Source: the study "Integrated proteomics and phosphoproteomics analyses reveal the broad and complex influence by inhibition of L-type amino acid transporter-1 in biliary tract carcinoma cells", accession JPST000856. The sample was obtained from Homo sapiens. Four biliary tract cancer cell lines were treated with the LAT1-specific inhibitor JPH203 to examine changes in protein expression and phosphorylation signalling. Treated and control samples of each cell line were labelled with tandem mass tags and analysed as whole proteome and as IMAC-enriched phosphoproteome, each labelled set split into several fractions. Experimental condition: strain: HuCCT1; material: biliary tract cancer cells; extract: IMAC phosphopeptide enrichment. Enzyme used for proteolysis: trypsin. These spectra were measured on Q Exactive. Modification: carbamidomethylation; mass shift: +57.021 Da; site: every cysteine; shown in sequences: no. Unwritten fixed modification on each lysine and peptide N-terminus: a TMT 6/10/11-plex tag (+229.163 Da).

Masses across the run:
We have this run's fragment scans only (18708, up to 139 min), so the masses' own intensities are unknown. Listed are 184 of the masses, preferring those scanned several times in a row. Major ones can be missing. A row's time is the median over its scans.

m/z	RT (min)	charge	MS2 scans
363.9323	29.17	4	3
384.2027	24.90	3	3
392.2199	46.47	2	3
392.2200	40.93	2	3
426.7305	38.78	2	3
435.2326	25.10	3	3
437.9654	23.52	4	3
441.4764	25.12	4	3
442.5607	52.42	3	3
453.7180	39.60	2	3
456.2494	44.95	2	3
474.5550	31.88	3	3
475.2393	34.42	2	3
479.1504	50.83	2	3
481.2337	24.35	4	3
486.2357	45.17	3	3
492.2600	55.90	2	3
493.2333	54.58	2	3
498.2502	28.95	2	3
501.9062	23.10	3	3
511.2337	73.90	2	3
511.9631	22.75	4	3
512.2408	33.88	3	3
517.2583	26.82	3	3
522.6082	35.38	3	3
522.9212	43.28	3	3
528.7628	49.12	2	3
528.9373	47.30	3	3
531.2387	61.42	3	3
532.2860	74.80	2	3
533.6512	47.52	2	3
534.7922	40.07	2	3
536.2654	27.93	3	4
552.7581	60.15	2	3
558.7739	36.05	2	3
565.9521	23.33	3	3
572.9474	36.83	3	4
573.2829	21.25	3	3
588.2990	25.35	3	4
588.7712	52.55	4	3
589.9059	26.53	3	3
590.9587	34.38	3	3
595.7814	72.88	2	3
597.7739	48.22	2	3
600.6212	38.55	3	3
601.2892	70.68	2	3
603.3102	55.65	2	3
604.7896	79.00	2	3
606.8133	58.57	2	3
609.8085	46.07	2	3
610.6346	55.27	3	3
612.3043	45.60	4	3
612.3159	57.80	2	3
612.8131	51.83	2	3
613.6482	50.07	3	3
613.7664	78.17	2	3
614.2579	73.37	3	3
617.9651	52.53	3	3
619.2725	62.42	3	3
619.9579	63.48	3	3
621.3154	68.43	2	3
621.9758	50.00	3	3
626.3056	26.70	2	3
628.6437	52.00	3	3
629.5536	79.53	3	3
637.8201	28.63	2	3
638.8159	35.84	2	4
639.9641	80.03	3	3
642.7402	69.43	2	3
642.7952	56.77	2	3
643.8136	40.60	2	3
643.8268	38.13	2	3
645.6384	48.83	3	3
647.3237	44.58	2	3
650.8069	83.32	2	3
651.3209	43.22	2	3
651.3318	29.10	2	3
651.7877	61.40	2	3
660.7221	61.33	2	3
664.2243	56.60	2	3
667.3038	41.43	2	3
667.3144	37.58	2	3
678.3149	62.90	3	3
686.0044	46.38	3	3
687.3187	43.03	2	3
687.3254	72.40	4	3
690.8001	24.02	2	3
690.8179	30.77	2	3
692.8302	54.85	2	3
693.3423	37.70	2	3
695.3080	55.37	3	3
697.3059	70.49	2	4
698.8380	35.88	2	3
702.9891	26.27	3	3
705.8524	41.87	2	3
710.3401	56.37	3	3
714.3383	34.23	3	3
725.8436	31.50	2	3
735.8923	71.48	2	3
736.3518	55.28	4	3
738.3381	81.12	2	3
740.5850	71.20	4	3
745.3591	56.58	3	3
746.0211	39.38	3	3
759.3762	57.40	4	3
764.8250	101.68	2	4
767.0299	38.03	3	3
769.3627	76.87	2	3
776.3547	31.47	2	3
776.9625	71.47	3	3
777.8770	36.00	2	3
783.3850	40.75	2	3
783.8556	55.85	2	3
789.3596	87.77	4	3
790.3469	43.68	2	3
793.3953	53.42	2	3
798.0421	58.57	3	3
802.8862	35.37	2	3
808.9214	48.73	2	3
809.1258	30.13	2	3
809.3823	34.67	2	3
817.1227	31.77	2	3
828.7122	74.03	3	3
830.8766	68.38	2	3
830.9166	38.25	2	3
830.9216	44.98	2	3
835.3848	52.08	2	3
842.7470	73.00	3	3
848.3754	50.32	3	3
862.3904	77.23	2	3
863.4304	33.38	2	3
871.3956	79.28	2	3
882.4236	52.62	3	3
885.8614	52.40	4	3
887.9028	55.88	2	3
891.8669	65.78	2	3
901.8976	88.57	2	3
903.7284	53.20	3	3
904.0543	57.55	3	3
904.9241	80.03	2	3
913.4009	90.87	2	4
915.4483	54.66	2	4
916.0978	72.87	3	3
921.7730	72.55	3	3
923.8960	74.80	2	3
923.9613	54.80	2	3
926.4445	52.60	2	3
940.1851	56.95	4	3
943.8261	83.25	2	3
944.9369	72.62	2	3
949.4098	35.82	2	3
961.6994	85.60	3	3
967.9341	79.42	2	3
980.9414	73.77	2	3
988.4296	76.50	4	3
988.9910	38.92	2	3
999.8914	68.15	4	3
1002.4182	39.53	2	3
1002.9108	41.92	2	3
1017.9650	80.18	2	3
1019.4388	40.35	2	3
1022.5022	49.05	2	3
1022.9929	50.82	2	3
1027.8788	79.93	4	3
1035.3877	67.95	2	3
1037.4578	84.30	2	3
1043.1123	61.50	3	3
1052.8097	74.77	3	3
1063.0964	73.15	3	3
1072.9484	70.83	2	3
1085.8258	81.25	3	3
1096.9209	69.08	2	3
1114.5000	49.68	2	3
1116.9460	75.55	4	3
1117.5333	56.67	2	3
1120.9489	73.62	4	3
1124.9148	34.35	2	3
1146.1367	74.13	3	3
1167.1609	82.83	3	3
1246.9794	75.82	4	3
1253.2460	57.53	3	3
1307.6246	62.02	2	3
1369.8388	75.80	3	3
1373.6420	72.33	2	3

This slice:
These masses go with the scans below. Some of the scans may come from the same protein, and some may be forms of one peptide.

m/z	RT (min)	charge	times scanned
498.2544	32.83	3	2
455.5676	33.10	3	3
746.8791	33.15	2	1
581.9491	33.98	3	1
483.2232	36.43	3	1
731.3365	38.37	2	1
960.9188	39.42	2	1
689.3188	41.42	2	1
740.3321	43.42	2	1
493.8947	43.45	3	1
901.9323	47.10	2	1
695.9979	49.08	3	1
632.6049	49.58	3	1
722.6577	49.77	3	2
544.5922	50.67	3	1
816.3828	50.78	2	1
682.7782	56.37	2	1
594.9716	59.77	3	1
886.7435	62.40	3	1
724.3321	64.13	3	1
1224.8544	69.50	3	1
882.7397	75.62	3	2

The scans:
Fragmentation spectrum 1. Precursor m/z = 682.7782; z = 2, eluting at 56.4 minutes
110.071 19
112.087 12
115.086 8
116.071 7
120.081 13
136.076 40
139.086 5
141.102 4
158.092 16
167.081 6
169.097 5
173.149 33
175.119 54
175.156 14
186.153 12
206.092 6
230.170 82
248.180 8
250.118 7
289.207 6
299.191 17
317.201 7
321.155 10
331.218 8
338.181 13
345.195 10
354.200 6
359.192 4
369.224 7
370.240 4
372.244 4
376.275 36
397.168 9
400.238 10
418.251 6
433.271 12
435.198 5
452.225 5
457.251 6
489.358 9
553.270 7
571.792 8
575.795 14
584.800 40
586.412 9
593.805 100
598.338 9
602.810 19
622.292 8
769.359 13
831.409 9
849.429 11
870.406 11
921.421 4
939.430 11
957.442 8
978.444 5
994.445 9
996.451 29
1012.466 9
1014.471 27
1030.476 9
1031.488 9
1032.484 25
Possible identities:
* S(ph)TFS(ph)TNYR	high, 85%
* S(ph)TFST(ph)NYR	very low, 10%
Source protein: Keratin, type I cytoskeletal 18 (KRT18, P05783) (or a close relative)
Peaks accounted for, taking the likeliest candidate: y1 = 175.12, y2 = 338.18, y3 = 452.23, y4 = 553.27, b1 = 397.17, y1-NH3 = 158.09, y2-NH3 = 321.16, y3-NH3 = 435.20, y5-H3PO4 = 622.29, y6-H3PO4 = 769.36, y7-H3PO4 = 870.41, b2-H3PO4 = 400.24, imm. R-NH3 = 112.09, imm. F = 120.08, imm. Y = 136.08, intact tag = 230.17

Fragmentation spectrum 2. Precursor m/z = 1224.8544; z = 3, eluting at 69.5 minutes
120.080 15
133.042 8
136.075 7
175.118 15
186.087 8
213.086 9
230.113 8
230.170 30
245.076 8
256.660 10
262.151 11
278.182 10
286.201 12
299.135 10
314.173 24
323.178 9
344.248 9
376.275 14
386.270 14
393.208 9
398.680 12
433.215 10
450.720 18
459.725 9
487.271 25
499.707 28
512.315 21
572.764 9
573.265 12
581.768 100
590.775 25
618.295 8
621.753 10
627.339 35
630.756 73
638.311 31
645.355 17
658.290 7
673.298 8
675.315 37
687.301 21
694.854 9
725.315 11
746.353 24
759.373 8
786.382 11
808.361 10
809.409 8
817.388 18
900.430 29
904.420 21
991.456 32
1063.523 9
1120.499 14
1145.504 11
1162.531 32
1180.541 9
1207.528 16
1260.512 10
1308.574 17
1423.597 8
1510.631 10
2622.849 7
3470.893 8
Possible identities:
* RGS(ph)DASDFDLLETQSACSDTSESSAAGGQGNSR	very high, 99%
Source protein: Microtubule-actin cross-linking factor 1, isoforms 1/2/3/4/5 (MACF1, Q9UPN3)
Peaks accounted for: y1 = 175.12, y2 = 262.15, y4 = 433.22, y6 = 618.30, y7 = 675.32, y8 = 746.35, y9 = 817.39, y10 = 904.42, y11 = 991.46, y12 = 1120.50, y13 = 1207.53, y14 = 1308.57, y15 = 1423.60, y16 = 1510.63, b1 = 386.27, b4 = 725.32, b5++ = 398.68, b7++ = 499.71, b9 = 1260.51, b9++ = 630.76, b10++ = 687.30, b12++ = 808.36, y7-NH3 = 658.29, b3-H3PO4 = 512.32, b3-H3PO4++ = 256.66, b4-H3PO4 = 627.34, b4-H3PO4++ = 314.17, b6-H3PO4++ = 393.21, b7-H3PO4 = 900.43, b7-H3PO4++ = 450.72, b9-H3PO4 = 1162.53, b9-H3PO4++ = 581.77, b9-H2O++ = 621.75, b10-H3PO4++ = 638.31, b11-H3PO4++ = 694.85, b12-H3PO4++ = 759.37, internal GQ = 186.09, internal TQ = 230.11, imm. F = 120.08, imm. C(cam) = 133.04, intact tag = 230.17

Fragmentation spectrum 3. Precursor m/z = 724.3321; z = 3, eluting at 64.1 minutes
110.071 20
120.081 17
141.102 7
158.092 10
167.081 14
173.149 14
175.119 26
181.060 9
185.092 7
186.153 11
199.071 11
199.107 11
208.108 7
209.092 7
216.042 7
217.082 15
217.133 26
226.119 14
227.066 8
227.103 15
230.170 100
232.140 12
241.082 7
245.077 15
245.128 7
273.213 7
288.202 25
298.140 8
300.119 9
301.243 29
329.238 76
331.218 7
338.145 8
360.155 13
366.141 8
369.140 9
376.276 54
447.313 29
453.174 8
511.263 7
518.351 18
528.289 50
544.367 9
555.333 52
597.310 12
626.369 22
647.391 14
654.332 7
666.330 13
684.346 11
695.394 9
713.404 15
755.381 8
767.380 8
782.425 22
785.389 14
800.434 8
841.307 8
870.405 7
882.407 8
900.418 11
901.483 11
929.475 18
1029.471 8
Possible identities:
* VPEASSEPFDTSS(ph)PQAGR	high, 95%
Source protein: Zinc fingers and homeoboxes protein 3 (ZHX3, Q9H4I2)
Peaks accounted for: y1 = 175.12, y2 = 232.14, y5 = 528.29, b1 = 329.24, b3 = 555.33, b4 = 626.37, b5 = 713.40, b6 = 800.43, b7 = 929.48, y1-NH3 = 158.09, y5-NH3 = 511.26, y6-H3PO4 = 597.31, y7-H3PO4 = 684.35, y8-H3PO4 = 785.39, y9-H3PO4 = 900.42, b5-H2O = 695.39, b6-H2O = 782.43, a1 = 301.24, a7 = 901.48, internal PEA = 298.14, internal PFD = 360.16, imm. F = 120.08, intact tag = 230.17

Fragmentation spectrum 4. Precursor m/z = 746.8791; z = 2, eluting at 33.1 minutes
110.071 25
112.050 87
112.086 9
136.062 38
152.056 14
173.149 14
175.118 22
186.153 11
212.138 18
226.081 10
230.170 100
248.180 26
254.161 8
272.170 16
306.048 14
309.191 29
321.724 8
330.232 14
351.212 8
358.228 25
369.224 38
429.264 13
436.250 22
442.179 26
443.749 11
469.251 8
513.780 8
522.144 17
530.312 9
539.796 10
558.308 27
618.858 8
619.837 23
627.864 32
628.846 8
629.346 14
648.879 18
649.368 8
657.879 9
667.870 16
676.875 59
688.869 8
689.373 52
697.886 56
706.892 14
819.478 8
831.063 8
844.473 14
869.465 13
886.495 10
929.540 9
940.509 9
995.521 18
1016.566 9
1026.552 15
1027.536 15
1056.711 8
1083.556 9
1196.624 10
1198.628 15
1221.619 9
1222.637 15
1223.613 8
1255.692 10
Possible identities:
* QAEATRAS(ph)PPR	very high, 99%
Source protein: Uncharacterized protein C6orf132 (C6orf132, Q5T0Z8)
Peaks accounted for: y1 = 175.12, y2 = 272.17, y3 = 369.22, b1 = 358.23, b2 = 429.26, b3 = 558.31, b4 = 629.35, b6 = 886.50, b6++ = 443.75, y2-H2O = 254.16, y3-H2O = 351.21, b6-NH3 = 869.47, b7-NH3 = 940.51, b8-H3PO4 = 1026.55, b8-H3PO4++ = 513.78, a1 = 330.23, a3 = 530.31, p-H3PO4++ = 697.89, imm. R-NH3 = 112.09, intact tag = 230.17

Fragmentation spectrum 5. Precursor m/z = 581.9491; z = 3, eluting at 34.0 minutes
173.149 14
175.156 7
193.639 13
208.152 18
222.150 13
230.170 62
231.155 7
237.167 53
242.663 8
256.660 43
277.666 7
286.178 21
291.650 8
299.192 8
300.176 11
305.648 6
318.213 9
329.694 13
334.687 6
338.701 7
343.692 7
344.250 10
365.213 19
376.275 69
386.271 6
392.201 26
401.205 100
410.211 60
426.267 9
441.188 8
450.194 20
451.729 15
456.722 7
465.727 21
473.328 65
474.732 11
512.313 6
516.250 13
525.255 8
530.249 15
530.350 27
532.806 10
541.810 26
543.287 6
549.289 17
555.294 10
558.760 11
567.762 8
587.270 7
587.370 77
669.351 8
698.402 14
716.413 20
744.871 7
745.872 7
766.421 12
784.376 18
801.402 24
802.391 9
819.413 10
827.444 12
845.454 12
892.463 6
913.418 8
Possible identities:
* RGS(ph)SSDEEGGPK	very high, 98%
Source protein: A-kinase anchor protein 12 (AKAP12, Q02952)
Peaks accounted for: y1 = 376.28, y2 = 473.33, y2++ = 237.17, y3 = 530.35, y4 = 587.37, y5 = 716.41, y6 = 845.45, b1 = 386.27, b1++ = 193.64, b2++ = 222.15, b3++ = 305.65, b6++ = 450.19, y5-H2O = 698.40, y6-H2O = 827.44, b2-NH3 = 426.27, b3-H3PO4 = 512.31, b3-H3PO4++ = 256.66, b4-H3PO4++ = 300.18, b5-H3PO4++ = 343.69, b6-H3PO4 = 801.40, b6-H3PO4++ = 401.21, b6-H2O++ = 441.19, b7-H3PO4++ = 465.73, b8-H3PO4++ = 530.25, b9-H3PO4++ = 558.76, b10-H3PO4++ = 587.27, p-H3PO4+++ = 549.29, intact tag = 230.17

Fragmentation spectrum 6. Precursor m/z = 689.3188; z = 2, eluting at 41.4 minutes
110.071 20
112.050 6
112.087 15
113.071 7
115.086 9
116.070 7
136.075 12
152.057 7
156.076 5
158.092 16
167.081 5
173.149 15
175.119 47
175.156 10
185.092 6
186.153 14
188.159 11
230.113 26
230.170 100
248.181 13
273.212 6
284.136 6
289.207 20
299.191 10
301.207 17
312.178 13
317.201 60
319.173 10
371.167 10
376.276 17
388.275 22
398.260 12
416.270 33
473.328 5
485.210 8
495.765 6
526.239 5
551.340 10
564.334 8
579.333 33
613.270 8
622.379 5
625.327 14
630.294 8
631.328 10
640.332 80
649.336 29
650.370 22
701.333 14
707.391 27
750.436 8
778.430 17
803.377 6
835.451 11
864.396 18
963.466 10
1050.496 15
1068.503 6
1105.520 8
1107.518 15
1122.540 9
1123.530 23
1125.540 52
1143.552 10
Possible identities:
* SVYAGAGGS(ph)GSR	high, 85%
* SVYAGAGGSGS(ph)R	very low, 10%
Source protein: Keratin, type I cytoskeletal 18 (KRT18, P05783) (or a close relative)
Peaks accounted for, taking the likeliest candidate: y1 = 175.12, y3 = 319.17, b1 = 317.20, b2 = 416.27, b3 = 579.33, b4 = 650.37, b5 = 707.39, b6 = 778.43, b7 = 835.45, y1-NH3 = 158.09, y8-H3PO4 = 630.29, y9-H3PO4 = 701.33, y10-H3PO4 = 864.40, y11-H3PO4 = 963.47, b2-H2O = 398.26, a1 = 289.21, a2 = 388.28, a3 = 551.34, a4 = 622.38, a6 = 750.44, p-H3PO4++ = 640.33, imm. R-NH3 = 112.09, imm. Y = 136.08, intact tag = 230.17

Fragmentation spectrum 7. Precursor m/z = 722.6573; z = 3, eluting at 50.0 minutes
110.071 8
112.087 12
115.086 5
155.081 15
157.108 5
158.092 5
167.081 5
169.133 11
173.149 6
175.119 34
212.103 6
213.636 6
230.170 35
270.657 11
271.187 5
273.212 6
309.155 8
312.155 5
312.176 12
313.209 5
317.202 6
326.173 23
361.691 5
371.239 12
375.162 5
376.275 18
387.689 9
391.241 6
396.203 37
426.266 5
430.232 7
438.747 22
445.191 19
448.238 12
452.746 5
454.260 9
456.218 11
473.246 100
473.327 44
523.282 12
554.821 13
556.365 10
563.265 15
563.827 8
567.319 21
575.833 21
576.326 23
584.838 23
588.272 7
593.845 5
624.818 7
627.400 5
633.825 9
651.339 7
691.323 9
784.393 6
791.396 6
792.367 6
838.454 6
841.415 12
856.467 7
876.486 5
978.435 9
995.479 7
Possible identities:
* SHS(ph)QAS(ph)LAGPGPVDPSNR	very high, 99%
Source protein: Cingulin (CGN, Q9P2M7)
Peaks accounted for: y1 = 175.12, y4 = 473.25, y5 = 588.27, y7 = 784.39, y8 = 841.42, y10 = 995.48, b1 = 317.20, b2 = 454.26, b4++ = 375.16, y1-H2O = 157.11, y1-NH3 = 158.09, y4-NH3 = 456.22, y13-H3PO4++ = 624.82, b3-H3PO4 = 523.28, b4-H3PO4 = 651.34, b4-H3PO4++ = 326.17, b5-H3PO4++ = 361.69, b6-H3PO4++ = 445.19, b12-H3PO4++ = 691.32, a2 = 426.27, internal GPG = 212.10, internal GPGP = 309.16, internal PVD = 312.16, imm. H = 110.07, imm. R-NH3 = 112.09, intact tag = 230.17

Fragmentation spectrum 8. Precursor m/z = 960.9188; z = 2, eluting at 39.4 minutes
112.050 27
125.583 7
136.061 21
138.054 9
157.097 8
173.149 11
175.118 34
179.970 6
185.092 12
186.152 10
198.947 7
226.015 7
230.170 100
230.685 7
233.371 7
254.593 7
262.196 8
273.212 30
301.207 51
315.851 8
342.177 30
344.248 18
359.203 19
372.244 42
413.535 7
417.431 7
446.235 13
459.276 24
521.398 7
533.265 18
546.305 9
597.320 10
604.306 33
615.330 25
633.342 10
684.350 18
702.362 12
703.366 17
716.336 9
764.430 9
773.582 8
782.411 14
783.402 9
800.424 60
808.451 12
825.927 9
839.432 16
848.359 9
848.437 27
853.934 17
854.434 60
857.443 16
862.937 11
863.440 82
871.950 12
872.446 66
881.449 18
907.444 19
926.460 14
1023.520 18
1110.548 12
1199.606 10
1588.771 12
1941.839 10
Possible identities:
* AASSSS(ph)PGS(ph)PVASSPSR	moderate, 70%
* AASSS(ph)SPGS(ph)PVASSPSR	very low, 30%
Source protein: Golgi-specific brefeldin A-resistance guanine nucleotide exchange factor 1 (GBF1, Q92538)
Peaks accounted for, taking the likeliest candidate: y1 = 175.12, y3 = 359.20, y4 = 446.24, y5 = 533.27, y6 = 604.31, y7 = 703.37, y8 = 800.42, b1 = 301.21, b2 = 372.24, b3 = 459.28, b4 = 546.31, b5 = 633.34, y3-NH3 = 342.18, y8-H2O = 782.41, y8-NH3 = 783.40, y10-H3PO4 = 926.46, y11-H3PO4 = 1023.52, b5-H2O = 615.33, b6-H3PO4 = 702.36, a1 = 273.21, a2 = 344.25, intact tag = 230.17

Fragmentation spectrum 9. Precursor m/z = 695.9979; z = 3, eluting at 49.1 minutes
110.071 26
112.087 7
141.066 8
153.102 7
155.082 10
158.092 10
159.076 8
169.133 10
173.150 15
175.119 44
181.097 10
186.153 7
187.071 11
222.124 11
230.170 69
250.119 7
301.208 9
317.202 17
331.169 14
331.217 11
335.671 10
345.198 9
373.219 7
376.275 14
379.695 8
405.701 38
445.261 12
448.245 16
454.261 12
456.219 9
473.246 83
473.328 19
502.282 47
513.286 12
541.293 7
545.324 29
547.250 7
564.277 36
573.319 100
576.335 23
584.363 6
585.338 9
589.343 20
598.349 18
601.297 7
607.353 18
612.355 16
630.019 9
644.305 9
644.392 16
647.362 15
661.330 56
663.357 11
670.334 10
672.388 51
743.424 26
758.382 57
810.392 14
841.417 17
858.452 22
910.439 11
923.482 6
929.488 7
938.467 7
Compared with scan 7, the neutral mass is about 79.98 Da lighter. Shared peaks include that scan's b1, b2, y1, y4 and y8.
Possible identities:
* SHSQAS(ph)LAGPGPVDPSNR	high, 85%
* SHS(ph)QASLAGPGPVDPSNR	very low, 5%
Source protein: Cingulin (CGN, Q9P2M7)
Peaks accounted for, taking the likeliest candidate: y1 = 175.12, y4 = 473.25, y8 = 841.42, y9 = 938.47, b1 = 317.20, b2 = 454.26, b3 = 541.29, y1-NH3 = 158.09, y4-NH3 = 456.22, imm. H = 110.07, imm. R-NH3 = 112.09, intact tag = 230.17

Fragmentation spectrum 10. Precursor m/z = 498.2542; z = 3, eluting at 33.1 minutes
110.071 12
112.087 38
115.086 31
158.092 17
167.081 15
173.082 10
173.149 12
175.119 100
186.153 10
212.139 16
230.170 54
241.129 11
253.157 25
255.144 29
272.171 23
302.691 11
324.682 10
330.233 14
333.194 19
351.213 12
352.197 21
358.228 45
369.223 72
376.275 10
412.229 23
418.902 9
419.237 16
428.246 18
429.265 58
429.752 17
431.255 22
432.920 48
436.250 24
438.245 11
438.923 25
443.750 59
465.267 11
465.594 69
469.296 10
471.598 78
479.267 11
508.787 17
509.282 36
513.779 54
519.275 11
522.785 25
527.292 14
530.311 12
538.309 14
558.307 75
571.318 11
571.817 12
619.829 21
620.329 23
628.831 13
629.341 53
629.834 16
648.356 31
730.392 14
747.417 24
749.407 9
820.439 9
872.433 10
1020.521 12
The same neutral mass as scan 4, at another charge and at about the same time. Shared peaks include scan 4's b1, b2, b3, b4, b6++, y1, y2 and y3.
Possible identities:
* QAEATRAS(ph)PPR	very high, 99%
Source protein: Uncharacterized protein C6orf132 (C6orf132, Q5T0Z8)
Peaks accounted for: y1 = 175.12, y2 = 272.17, y3 = 369.22, b1 = 358.23, b2 = 429.27, b3 = 558.31, b4 = 629.34, b5 = 730.39, b6++ = 443.75, b7++ = 479.27, y1-NH3 = 158.09, y2-NH3 = 255.14, y3-H2O = 351.21, y3-NH3 = 352.20, y4-H3PO4 = 438.25, y5-H3PO4 = 509.28, y6-H3PO4++ = 333.19, y8-H3PO4++ = 419.24, y10-H3PO4++ = 519.28, b8-H3PO4++ = 513.78, a1 = 330.23, a3 = 530.31, p-H3PO4+++ = 465.59, imm. R-NH3 = 112.09, intact tag = 230.17

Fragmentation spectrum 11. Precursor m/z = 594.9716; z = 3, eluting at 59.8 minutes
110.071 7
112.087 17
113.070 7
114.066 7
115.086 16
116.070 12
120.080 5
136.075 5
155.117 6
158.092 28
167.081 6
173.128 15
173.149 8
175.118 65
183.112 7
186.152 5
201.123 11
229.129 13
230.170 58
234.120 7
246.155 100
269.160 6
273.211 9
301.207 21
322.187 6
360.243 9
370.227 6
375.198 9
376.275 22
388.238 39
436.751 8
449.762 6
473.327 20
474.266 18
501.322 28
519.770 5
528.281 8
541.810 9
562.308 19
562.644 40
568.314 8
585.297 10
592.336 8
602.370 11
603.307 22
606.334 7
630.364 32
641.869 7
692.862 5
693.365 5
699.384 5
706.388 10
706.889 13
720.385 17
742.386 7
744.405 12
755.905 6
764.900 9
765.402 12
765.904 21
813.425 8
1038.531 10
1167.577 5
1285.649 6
Possible identities:
* ASLENS(ph)LREVEAR	very high, 99%
Source protein: Keratin, type I cytoskeletal 18 (KRT18, P05783) (or a close relative)
Peaks accounted for: y1 = 175.12, y2 = 246.16, y3 = 375.20, y4 = 474.27, y5 = 603.31, y7++ = 436.75, b1 = 301.21, b2 = 388.24, b3 = 501.32, b4 = 630.36, b5 = 744.41, y1-NH3 = 158.09, y2-NH3 = 229.13, y5-H2O = 585.30, y6-NH3 = 742.39, y9-H3PO4++ = 528.28, y12-H3PO4++ = 692.86, b2-H2O = 370.23, b6-H3PO4 = 813.43, b8-H3PO4++ = 541.81, b9-H3PO4++ = 606.33, b11-H3PO4++ = 720.39, b12-H3PO4++ = 755.91, a1 = 273.21, a2 = 360.24, a3 = 473.33, a4 = 602.37, p-H3PO4+++ = 562.31, internal SL-CO = 173.13, internal SL-H2O = 183.11, internal SL = 201.12, imm. R-NH3 = 112.09, intact tag = 230.17, y12-H3PO4++ iso1 = 693.37

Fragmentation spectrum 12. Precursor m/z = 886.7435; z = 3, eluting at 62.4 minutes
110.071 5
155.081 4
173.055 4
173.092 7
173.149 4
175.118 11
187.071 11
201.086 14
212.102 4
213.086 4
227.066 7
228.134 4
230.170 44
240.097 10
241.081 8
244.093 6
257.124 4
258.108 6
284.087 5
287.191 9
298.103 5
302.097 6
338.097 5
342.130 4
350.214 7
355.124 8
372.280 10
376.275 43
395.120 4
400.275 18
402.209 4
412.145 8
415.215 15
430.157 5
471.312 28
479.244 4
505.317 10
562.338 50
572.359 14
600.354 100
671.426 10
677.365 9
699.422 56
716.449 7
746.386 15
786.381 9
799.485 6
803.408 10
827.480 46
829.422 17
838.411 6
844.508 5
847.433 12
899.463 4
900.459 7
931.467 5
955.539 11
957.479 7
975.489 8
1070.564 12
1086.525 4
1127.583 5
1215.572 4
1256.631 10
Possible identities:
* GLAEVQQDGEAEEGATS(ph)DGEK	high, 90%
* GLAEVQQDGEAEEGAT(ph)SDGEK	very low, 5%
Source protein: A-kinase anchor protein 12 (AKAP12, Q02952)
Peaks accounted for, taking the likeliest candidate: y1 = 376.28, y2 = 505.32, y3 = 562.34, y4 = 677.37, b1 = 287.19, b2 = 400.28, b3 = 471.31, b4 = 600.35, b5 = 699.42, b6 = 827.48, b7 = 955.54, b8 = 1070.56, b9 = 1127.58, b10 = 1256.63, y5-H3PO4 = 746.39, y6-H3PO4 = 847.43, y8-H3PO4 = 975.49, a2 = 372.28, a4 = 572.36, a5 = 671.43, a6 = 799.49, internal AT-H2O = 155.08, internal DG = 173.06, internal AT = 173.09, internal GE = 187.07, internal AE = 201.09, internal VQ = 228.13, internal GEA-H2O = 240.10, internal QD = 244.09, internal QQ = 257.12, internal GEA = 258.11, internal DGE-H2O = 284.09, internal DGE = 302.10, internal QDGE = 430.16, intact tag = 230.17

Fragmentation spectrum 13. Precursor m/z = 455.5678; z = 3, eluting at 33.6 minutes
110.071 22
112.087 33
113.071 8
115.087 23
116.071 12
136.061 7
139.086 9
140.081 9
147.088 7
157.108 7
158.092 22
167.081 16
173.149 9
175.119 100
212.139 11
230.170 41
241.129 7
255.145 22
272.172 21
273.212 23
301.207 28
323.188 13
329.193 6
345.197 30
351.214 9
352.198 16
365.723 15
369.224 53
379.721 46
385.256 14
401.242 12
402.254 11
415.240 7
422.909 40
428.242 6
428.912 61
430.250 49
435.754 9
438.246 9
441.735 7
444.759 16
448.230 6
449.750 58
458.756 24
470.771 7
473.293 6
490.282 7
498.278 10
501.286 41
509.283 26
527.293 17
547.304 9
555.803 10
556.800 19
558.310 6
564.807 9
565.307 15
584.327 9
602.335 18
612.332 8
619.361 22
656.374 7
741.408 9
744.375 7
Against scan 10, the neutral mass is about 128.06 Da lighter. Shared peaks include scan 10's y1, y2 and y3. Moved by the same mass, divided by the ion's charge: scan 10's b2 to 301.21 (b1 here), b3 to 430.25 (b2 here), b4 to 501.29 (b3 here), b5 to 602.34 (b4 here), b6++ to 379.72 (b5++ here).
Possible identities:
* AEATRAS(ph)PPR	very high, 99%
Source protein: Uncharacterized protein C6orf132 (C6orf132, Q5T0Z8)
Peaks accounted for: y1 = 175.12, y2 = 272.17, y3 = 369.22, b1 = 301.21, b2 = 430.25, b3 = 501.29, b4 = 602.34, b5++ = 379.72, b6++ = 415.24, y1-H2O = 157.11, y1-NH3 = 158.09, y2-NH3 = 255.15, y3-H2O = 351.21, y3-NH3 = 352.20, y4-H3PO4 = 438.25, y5-H3PO4 = 509.28, b4-H2O = 584.33, b5-NH3 = 741.41, b7-H3PO4++ = 449.75, b8-H3PO4++ = 498.28, a1 = 273.21, a2 = 402.25, a3 = 473.29, p-H3PO4+++ = 422.91, internal ATR = 329.19, imm. R-NH3 = 112.09, intact tag = 230.17

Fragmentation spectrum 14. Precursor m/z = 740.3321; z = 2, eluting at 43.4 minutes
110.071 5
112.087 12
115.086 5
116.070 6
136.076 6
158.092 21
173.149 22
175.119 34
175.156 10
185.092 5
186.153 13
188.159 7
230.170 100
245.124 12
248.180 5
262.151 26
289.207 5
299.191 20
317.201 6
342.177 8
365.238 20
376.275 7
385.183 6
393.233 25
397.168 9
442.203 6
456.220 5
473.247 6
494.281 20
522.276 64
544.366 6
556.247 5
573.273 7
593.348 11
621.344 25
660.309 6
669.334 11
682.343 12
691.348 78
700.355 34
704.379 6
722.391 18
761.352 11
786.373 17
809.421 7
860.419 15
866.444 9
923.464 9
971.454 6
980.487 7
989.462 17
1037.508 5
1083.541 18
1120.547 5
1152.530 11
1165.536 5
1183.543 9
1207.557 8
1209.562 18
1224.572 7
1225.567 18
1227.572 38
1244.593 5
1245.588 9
Possible identities:
* YEVTSGGGGT(ph)SR	very high, 98%
Source protein: Desmoplakin (DSP, P15924)
Peaks accounted for: y1 = 175.12, y2 = 262.15, b1 = 393.23, b2 = 522.28, b3 = 621.34, b4 = 722.39, b5 = 809.42, b6 = 866.44, b7 = 923.46, b8 = 980.49, b9 = 1037.51, y1-NH3 = 158.09, y2-NH3 = 245.12, y7-H3PO4 = 573.27, y8-H3PO4 = 660.31, y9-H3PO4 = 761.35, y10-H3PO4 = 860.42, y11-H3PO4 = 989.46, b4-H2O = 704.38, b10-H3PO4 = 1120.55, a1 = 365.24, a2 = 494.28, a3 = 593.35, p-H3PO4++ = 691.35, imm. R-NH3 = 112.09, imm. Y = 136.08, intact tag = 230.17

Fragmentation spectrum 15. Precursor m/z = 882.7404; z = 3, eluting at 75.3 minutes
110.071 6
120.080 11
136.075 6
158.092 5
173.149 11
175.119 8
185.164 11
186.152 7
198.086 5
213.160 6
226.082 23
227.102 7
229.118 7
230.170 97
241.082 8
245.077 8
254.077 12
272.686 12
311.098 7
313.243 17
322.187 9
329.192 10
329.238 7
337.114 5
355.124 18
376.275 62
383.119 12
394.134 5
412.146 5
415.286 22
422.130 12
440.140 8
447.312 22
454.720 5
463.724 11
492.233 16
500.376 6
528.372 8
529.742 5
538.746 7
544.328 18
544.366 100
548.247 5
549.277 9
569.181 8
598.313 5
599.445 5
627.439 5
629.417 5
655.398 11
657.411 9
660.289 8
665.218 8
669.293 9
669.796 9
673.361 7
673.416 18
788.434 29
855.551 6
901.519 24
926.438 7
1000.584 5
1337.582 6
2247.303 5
Possible identities: no reliable match

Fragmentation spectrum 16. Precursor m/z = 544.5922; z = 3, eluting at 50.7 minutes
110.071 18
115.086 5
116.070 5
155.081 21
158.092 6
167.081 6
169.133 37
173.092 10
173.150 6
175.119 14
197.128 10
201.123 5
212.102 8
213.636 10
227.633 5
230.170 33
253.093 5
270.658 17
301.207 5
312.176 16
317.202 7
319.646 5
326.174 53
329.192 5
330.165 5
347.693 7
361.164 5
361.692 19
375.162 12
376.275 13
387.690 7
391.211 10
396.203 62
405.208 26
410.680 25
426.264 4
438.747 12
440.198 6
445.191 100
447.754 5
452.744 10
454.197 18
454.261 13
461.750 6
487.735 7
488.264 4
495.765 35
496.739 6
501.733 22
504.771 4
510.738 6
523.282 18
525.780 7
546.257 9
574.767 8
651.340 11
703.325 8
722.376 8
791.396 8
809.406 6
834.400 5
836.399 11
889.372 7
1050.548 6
Relative to scan 7, the neutral mass is about 534.20 Da lighter. The peaks in common include scan 7's b1, b2 and b4++.
Possible identities:
* SHS(ph)QASLAGPGPVD	very high, 99%
Source protein: Cingulin (CGN, Q9P2M7)
Peaks accounted for: y3 = 330.17, b1 = 317.20, b2 = 454.26, b2++ = 227.63, b4++ = 375.16, b5++ = 410.68, b6++ = 454.20, b7++ = 510.74, b8++ = 546.26, b9++ = 574.77, b3-H3PO4 = 523.28, b4-H3PO4 = 651.34, b4-H3PO4++ = 326.17, b5-H3PO4 = 722.38, b5-H3PO4++ = 361.69, b6-H3PO4 = 809.41, b6-H2O = 889.37, b6-H3PO4++ = 405.21, b6-H2O++ = 445.19, b7-H3PO4++ = 461.75, b7-H2O++ = 501.73, b9-H3PO4 = 1050.55, b9-H3PO4++ = 525.78, a2 = 426.26, internal GP = 155.08, internal PV-CO = 169.13, internal PV = 197.13, internal SL = 201.12, internal GPG = 212.10, imm. H = 110.07, intact tag = 230.17

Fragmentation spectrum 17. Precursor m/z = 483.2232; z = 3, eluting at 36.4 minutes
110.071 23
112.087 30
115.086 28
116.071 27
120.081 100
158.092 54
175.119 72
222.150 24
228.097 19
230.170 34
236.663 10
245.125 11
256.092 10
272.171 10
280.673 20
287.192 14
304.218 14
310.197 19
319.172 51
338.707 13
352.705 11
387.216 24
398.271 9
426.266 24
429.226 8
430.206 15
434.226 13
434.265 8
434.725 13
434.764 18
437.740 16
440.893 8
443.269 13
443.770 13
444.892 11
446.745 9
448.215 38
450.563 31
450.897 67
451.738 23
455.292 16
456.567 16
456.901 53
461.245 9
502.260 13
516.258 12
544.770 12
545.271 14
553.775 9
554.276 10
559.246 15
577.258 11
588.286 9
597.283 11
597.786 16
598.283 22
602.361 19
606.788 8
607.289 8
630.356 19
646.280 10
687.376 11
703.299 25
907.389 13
Possible identities:
* GRGFGS(ph)EEGSR	very high, 99%
Source protein: RNA-binding protein 8A (RBM8A, Q9Y5S9)
Peaks accounted for: y1 = 175.12, y3 = 319.17, y4 = 448.22, y5 = 577.26, b1 = 287.19, b2++ = 222.15, b5++ = 352.71, y1-NH3 = 158.09, y2-NH3 = 245.13, y4-H2O = 430.21, y5-H2O = 559.25, y6-H3PO4 = 646.28, y7-H3PO4 = 703.30, y9-H3PO4 = 907.39, b2-NH3 = 426.27, b4-NH3 = 630.36, b5-NH3 = 687.38, b6-H3PO4++ = 387.22, b7-H3PO4++ = 451.74, b8-H3PO4++ = 516.26, b9-H3PO4++ = 544.77, b10-H3PO4++ = 588.29, p-H3PO4+++ = 450.56, imm. R-NH3 = 112.09, imm. F = 120.08, intact tag = 230.17, b9-H3PO4++ iso1 = 545.27

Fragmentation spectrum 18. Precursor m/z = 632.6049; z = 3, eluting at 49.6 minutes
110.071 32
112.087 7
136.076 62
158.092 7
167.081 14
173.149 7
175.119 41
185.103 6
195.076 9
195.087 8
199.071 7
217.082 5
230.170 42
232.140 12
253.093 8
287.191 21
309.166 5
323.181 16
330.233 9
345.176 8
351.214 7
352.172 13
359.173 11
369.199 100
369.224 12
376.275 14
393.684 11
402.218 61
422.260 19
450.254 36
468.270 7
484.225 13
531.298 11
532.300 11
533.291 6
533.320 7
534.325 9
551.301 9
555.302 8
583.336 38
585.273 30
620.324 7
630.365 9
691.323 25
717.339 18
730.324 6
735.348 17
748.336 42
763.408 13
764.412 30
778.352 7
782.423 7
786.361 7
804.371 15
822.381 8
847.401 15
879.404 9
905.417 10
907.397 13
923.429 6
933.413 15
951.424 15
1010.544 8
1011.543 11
Possible identities:
* GYTS(ph)DSEVYTDHGR	moderate, 70%
* GYTSDS(ph)EVYTDHGR	very low, 25%
Source protein: Golgi-specific brefeldin A-resistance guanine nucleotide exchange factor 1 (GBF1, Q92538)
Peaks accounted for, taking the likeliest candidate: y1 = 175.12, y2 = 232.14, y3 = 369.20, y3++ = 185.10, y4 = 484.23, y5 = 585.27, y6 = 748.34, y7 = 847.40, b1 = 287.19, b2 = 450.25, b3 = 551.30, y1-NH3 = 158.09, y3-NH3 = 352.17, y6-H2O = 730.32, b3-H2O = 533.29, b4-H3PO4 = 620.32, b5-H3PO4 = 735.35, b6-H3PO4 = 822.38, b7-H3PO4 = 951.42, a2 = 422.26, internal HG = 195.09, internal SE-H2O = 199.07, internal SE = 217.08, internal DH = 253.09, imm. H = 110.07, imm. R-NH3 = 112.09, imm. Y = 136.08, intact tag = 230.17

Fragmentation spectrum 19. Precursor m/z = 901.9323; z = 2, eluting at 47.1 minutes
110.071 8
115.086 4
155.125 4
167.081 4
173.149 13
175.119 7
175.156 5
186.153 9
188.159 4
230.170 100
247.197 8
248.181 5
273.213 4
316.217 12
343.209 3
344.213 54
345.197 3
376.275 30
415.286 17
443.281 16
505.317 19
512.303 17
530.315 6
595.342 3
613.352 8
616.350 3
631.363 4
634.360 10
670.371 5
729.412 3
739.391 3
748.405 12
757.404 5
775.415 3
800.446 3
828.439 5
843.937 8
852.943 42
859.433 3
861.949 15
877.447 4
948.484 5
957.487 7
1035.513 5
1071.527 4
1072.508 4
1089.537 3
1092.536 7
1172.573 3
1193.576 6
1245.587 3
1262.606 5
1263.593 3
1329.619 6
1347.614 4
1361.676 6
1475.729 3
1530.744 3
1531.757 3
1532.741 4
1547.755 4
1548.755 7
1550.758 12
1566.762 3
Possible identities:
* NVS(ph)TGSAENEEK	moderate, 75%
* NVST(ph)GSAENEEK	very low, 25%
Source protein: C-Jun-amino-terminal kinase-interacting protein 4 (SPAG9, O60271)
Peaks accounted for, taking the likeliest candidate: y1 = 376.28, y2 = 505.32, y3 = 634.36, y4 = 748.41, y5 = 877.45, y6 = 948.48, y7 = 1035.51, y8 = 1092.54, y9 = 1193.58, b1 = 344.21, b2 = 443.28, y3-H2O = 616.35, y5-H2O = 859.43, y10-H3PO4 = 1262.61, y11-H3PO4 = 1361.68, b3-H3PO4 = 512.30, b4-H3PO4 = 613.35, b5-H3PO4 = 670.37, b6-H3PO4 = 757.40, b7-H3PO4 = 828.44, b8-H3PO4 = 957.49, b9-H3PO4 = 1071.53, b11-H3PO4 = 1329.62, a1 = 316.22, a2 = 415.29, p-H3PO4++ = 852.94, intact tag = 230.17

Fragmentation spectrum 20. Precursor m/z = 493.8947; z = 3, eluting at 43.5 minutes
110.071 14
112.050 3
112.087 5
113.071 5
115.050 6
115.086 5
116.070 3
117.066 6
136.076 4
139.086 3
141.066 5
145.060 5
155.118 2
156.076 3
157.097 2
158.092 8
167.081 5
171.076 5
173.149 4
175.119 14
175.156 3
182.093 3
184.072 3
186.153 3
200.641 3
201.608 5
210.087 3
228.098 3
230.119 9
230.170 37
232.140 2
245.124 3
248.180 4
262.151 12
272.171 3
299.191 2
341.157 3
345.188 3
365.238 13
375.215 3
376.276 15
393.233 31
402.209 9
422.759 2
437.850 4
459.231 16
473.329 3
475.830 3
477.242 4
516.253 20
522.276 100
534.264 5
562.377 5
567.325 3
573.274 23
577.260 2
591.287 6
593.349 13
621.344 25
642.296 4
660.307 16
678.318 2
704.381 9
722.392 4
Same neutral mass as scan 14, in a different charge state and at about the same time. Shared peaks include scan 14's b1, b2, b3, b4, y1 and y2.
Possible identities:
* YEVTSGGGGT(ph)SR	high, 85%
* YEVTS(ph)GGGGTSR	very low, 10%
Source protein: Desmoplakin (DSP, P15924)
Peaks accounted for, taking the likeliest candidate: y1 = 175.12, y2 = 262.15, b1 = 393.23, b2 = 522.28, b3 = 621.34, b4 = 722.39, y1-NH3 = 158.09, y2-NH3 = 245.12, y3-H3PO4 = 345.19, y4-H3PO4 = 402.21, y4-H3PO4++ = 201.61, y5-H3PO4 = 459.23, y5-H3PO4++ = 230.12, y6-H3PO4 = 516.25, y7-H3PO4 = 573.27, y8-H3PO4 = 660.31, b4-H2O = 704.38, a1 = 365.24, a3 = 593.35, internal GG = 115.05, internal SG-CO = 117.07, internal SG = 145.06, imm. R-NH3 = 112.09, imm. Y = 136.08, intact tag = 230.17

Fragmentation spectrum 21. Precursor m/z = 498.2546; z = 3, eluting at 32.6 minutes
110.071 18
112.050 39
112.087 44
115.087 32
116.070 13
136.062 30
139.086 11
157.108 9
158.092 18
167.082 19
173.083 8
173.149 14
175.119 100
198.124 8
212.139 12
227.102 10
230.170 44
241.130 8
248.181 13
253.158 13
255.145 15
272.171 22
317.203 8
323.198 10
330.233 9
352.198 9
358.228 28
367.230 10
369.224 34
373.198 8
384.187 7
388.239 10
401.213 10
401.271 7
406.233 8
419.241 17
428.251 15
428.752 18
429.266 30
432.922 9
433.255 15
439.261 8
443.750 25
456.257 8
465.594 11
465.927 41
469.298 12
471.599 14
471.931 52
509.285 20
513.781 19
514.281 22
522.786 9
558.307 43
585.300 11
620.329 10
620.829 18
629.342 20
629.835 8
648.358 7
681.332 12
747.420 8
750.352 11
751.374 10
Same precursor as scan 10. Recurring here: that scan's b1, b2, b3, b4, b6++, y1, y2 and y3.
Possible identities:
* QAEATRAS(ph)PPR	low, 55%
* QAEAT(ph)RASPPR	low, 45%
Source protein: Uncharacterized protein C6orf132 (C6orf132, Q5T0Z8)
Peaks accounted for, taking the likeliest candidate: y1 = 175.12, y2 = 272.17, y3 = 369.22, b1 = 358.23, b2 = 429.27, b3 = 558.31, b4 = 629.34, b6++ = 443.75, y1-H2O = 157.11, y1-NH3 = 158.09, y2-NH3 = 255.15, y3-NH3 = 352.20, y5-H3PO4 = 509.29, y8-H3PO4++ = 419.24, b8-H3PO4++ = 513.78, a1 = 330.23, a2 = 401.27, p-H3PO4+++ = 465.59, imm. R-NH3 = 112.09, intact tag = 230.17, b8-H3PO4++ iso1 = 514.28

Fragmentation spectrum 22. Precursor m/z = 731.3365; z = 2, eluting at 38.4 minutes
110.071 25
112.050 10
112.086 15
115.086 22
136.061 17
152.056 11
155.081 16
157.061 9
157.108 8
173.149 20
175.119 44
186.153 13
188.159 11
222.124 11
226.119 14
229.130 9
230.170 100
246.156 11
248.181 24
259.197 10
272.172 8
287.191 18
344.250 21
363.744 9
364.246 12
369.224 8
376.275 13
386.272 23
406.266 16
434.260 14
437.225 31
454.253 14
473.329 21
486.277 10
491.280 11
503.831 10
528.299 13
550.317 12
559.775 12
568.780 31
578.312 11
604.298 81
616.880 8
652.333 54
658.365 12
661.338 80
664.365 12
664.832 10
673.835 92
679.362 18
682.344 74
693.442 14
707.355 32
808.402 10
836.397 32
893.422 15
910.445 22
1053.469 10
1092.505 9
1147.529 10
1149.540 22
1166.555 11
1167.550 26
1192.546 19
Possible identities:
* GFGSEEGS(ph)RAR	very high, 99%
Source protein: RNA-binding protein 8A (RBM8A, Q9Y5S9)
Peaks accounted for: y1 = 175.12, y2 = 246.16, b1 = 287.19, b2 = 434.26, b3 = 491.28, b4 = 578.31, b5 = 707.36, b6 = 836.40, b7 = 893.42, y1-H2O = 157.11, y2-NH3 = 229.13, y5-H3PO4 = 528.30, b9-H3PO4++ = 559.78, a1 = 259.20, a2 = 406.27, a4 = 550.32, a5 = 679.36, a6 = 808.40, p-H3PO4++ = 682.34, imm. R-NH3 = 112.09, intact tag = 230.17

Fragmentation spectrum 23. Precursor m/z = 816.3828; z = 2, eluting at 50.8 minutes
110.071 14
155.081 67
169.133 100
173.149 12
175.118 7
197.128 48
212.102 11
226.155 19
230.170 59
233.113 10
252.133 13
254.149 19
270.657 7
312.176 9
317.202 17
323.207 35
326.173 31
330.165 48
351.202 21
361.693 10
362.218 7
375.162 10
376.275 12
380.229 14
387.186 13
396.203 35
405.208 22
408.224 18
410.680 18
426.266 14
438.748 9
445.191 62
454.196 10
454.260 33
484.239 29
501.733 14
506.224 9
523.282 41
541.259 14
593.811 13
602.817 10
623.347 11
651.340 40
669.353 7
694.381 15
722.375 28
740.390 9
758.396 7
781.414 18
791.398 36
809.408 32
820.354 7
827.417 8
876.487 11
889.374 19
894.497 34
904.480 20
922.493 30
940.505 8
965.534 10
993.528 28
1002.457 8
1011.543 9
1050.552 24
Same neutral mass as scan 16, in a different charge state and at about the same time. Recurring here: scan 16's b1, b2 and y3.
Possible identities:
* SHS(ph)QASLAGPGPVD	very high, 99%
Source protein: Cingulin (CGN, Q9P2M7)
Peaks accounted for: y2 = 233.11, y3 = 330.17, y4 = 387.19, y5 = 484.24, y6 = 541.26, b1 = 317.20, b2 = 454.26, b5 = 820.35, b3-H3PO4 = 523.28, b4-H3PO4 = 651.34, b5-H3PO4 = 722.38, b6-H3PO4 = 809.41, b6-H2O = 889.37, b7-H3PO4 = 922.49, b7-H2O = 1002.46, b7-H2O++ = 501.73, b8-H3PO4 = 993.53, b9-H3PO4 = 1050.55, b11-H3PO4++ = 602.82, a2 = 426.27, internal GPG = 212.10, internal PGP = 252.13, internal GPV = 254.15, internal PGPV = 351.20, imm. H = 110.07, intact tag = 230.17

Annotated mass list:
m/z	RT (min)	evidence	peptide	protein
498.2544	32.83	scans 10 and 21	QAEATRAS(ph)PPR	C6orf132
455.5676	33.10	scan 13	AEATRAS(ph)PPR	C6orf132
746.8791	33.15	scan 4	QAEATRAS(ph)PPR	C6orf132
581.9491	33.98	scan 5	RGS(ph)SSDEEGGPK	AKAP12
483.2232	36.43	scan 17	GRGFGS(ph)EEGSR	RBM8A
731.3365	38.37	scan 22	GFGSEEGS(ph)RAR	RBM8A
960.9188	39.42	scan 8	AASSSS(ph)PGS(ph)PVASSPSR (site uncertain)	GBF1
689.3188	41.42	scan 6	SVYAGAGGS(ph)GSR (site uncertain)	KRT18 (or a close relative)
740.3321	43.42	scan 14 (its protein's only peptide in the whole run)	YEVTSGGGGT(ph)SR	DSP (rests on one peptide)
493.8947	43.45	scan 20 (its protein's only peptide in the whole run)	YEVTSGGGGT(ph)SR (site uncertain)	DSP (rests on one peptide)
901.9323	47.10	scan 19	NVS(ph)TGSAENEEK (site uncertain)	SPAG9
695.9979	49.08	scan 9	SHSQAS(ph)LAGPGPVDPSNR (site uncertain)	CGN
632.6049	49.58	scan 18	GYTS(ph)DSEVYTDHGR (site uncertain)	GBF1
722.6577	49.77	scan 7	SHS(ph)QAS(ph)LAGPGPVDPSNR	CGN
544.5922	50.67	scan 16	SHS(ph)QASLAGPGPVD	CGN
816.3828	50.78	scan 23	SHS(ph)QASLAGPGPVD	CGN
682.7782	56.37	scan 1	S(ph)TFS(ph)TNYR (site uncertain)	KRT18 (or a close relative)
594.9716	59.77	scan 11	ASLENS(ph)LREVEAR	KRT18 (or a close relative)
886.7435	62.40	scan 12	GLAEVQQDGEAEEGATS(ph)DGEK (site uncertain)	AKAP12
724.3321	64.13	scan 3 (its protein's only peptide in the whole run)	VPEASSEPFDTSS(ph)PQAGR	ZHX3 (rests on one peptide)
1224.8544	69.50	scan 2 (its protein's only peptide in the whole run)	RGS(ph)DASDFDLLETQSACSDTSESSAAGGQGNSR	MACF1 (rests on one peptide)
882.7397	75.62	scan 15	unassigned	-

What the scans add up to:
- Scans 1, 6 and 11: 3 peptides of Keratin, type I cytoskeletal 18 (KRT18, P05783). These scans cover residues 7-14, 34-45 and 318-330 of its 430 residues.
- Scans 4, 10, 13 and 21: 2 peptides of Uncharacterized protein C6orf132 (C6orf132, Q5T0Z8). These scans cover residues 268-278 of its 1188 residues.
- Scans 5 and 12: 2 peptides of A-kinase anchor protein 12 (AKAP12, Q02952). These scans cover residues 582-602 and 694-705 of its 1782 residues.
- Scans 7, 9, 16 and 23: 2 peptides of Cingulin (CGN, Q9P2M7). These scans cover residues 135-152 of its 1203 residues.
- Scans 8 and 18: 2 peptides of Golgi-specific brefeldin A-resistance guanine nucleotide exchange factor 1 (GBF1, Q92538). These scans cover residues 1316-1329 and 1777-1793 of its 1860 residues.
- Scans 17 and 22: 2 peptides of RNA-binding protein 8A (RBM8A, Q9Y5S9). These scans cover residues 37-49 of its 174 residues.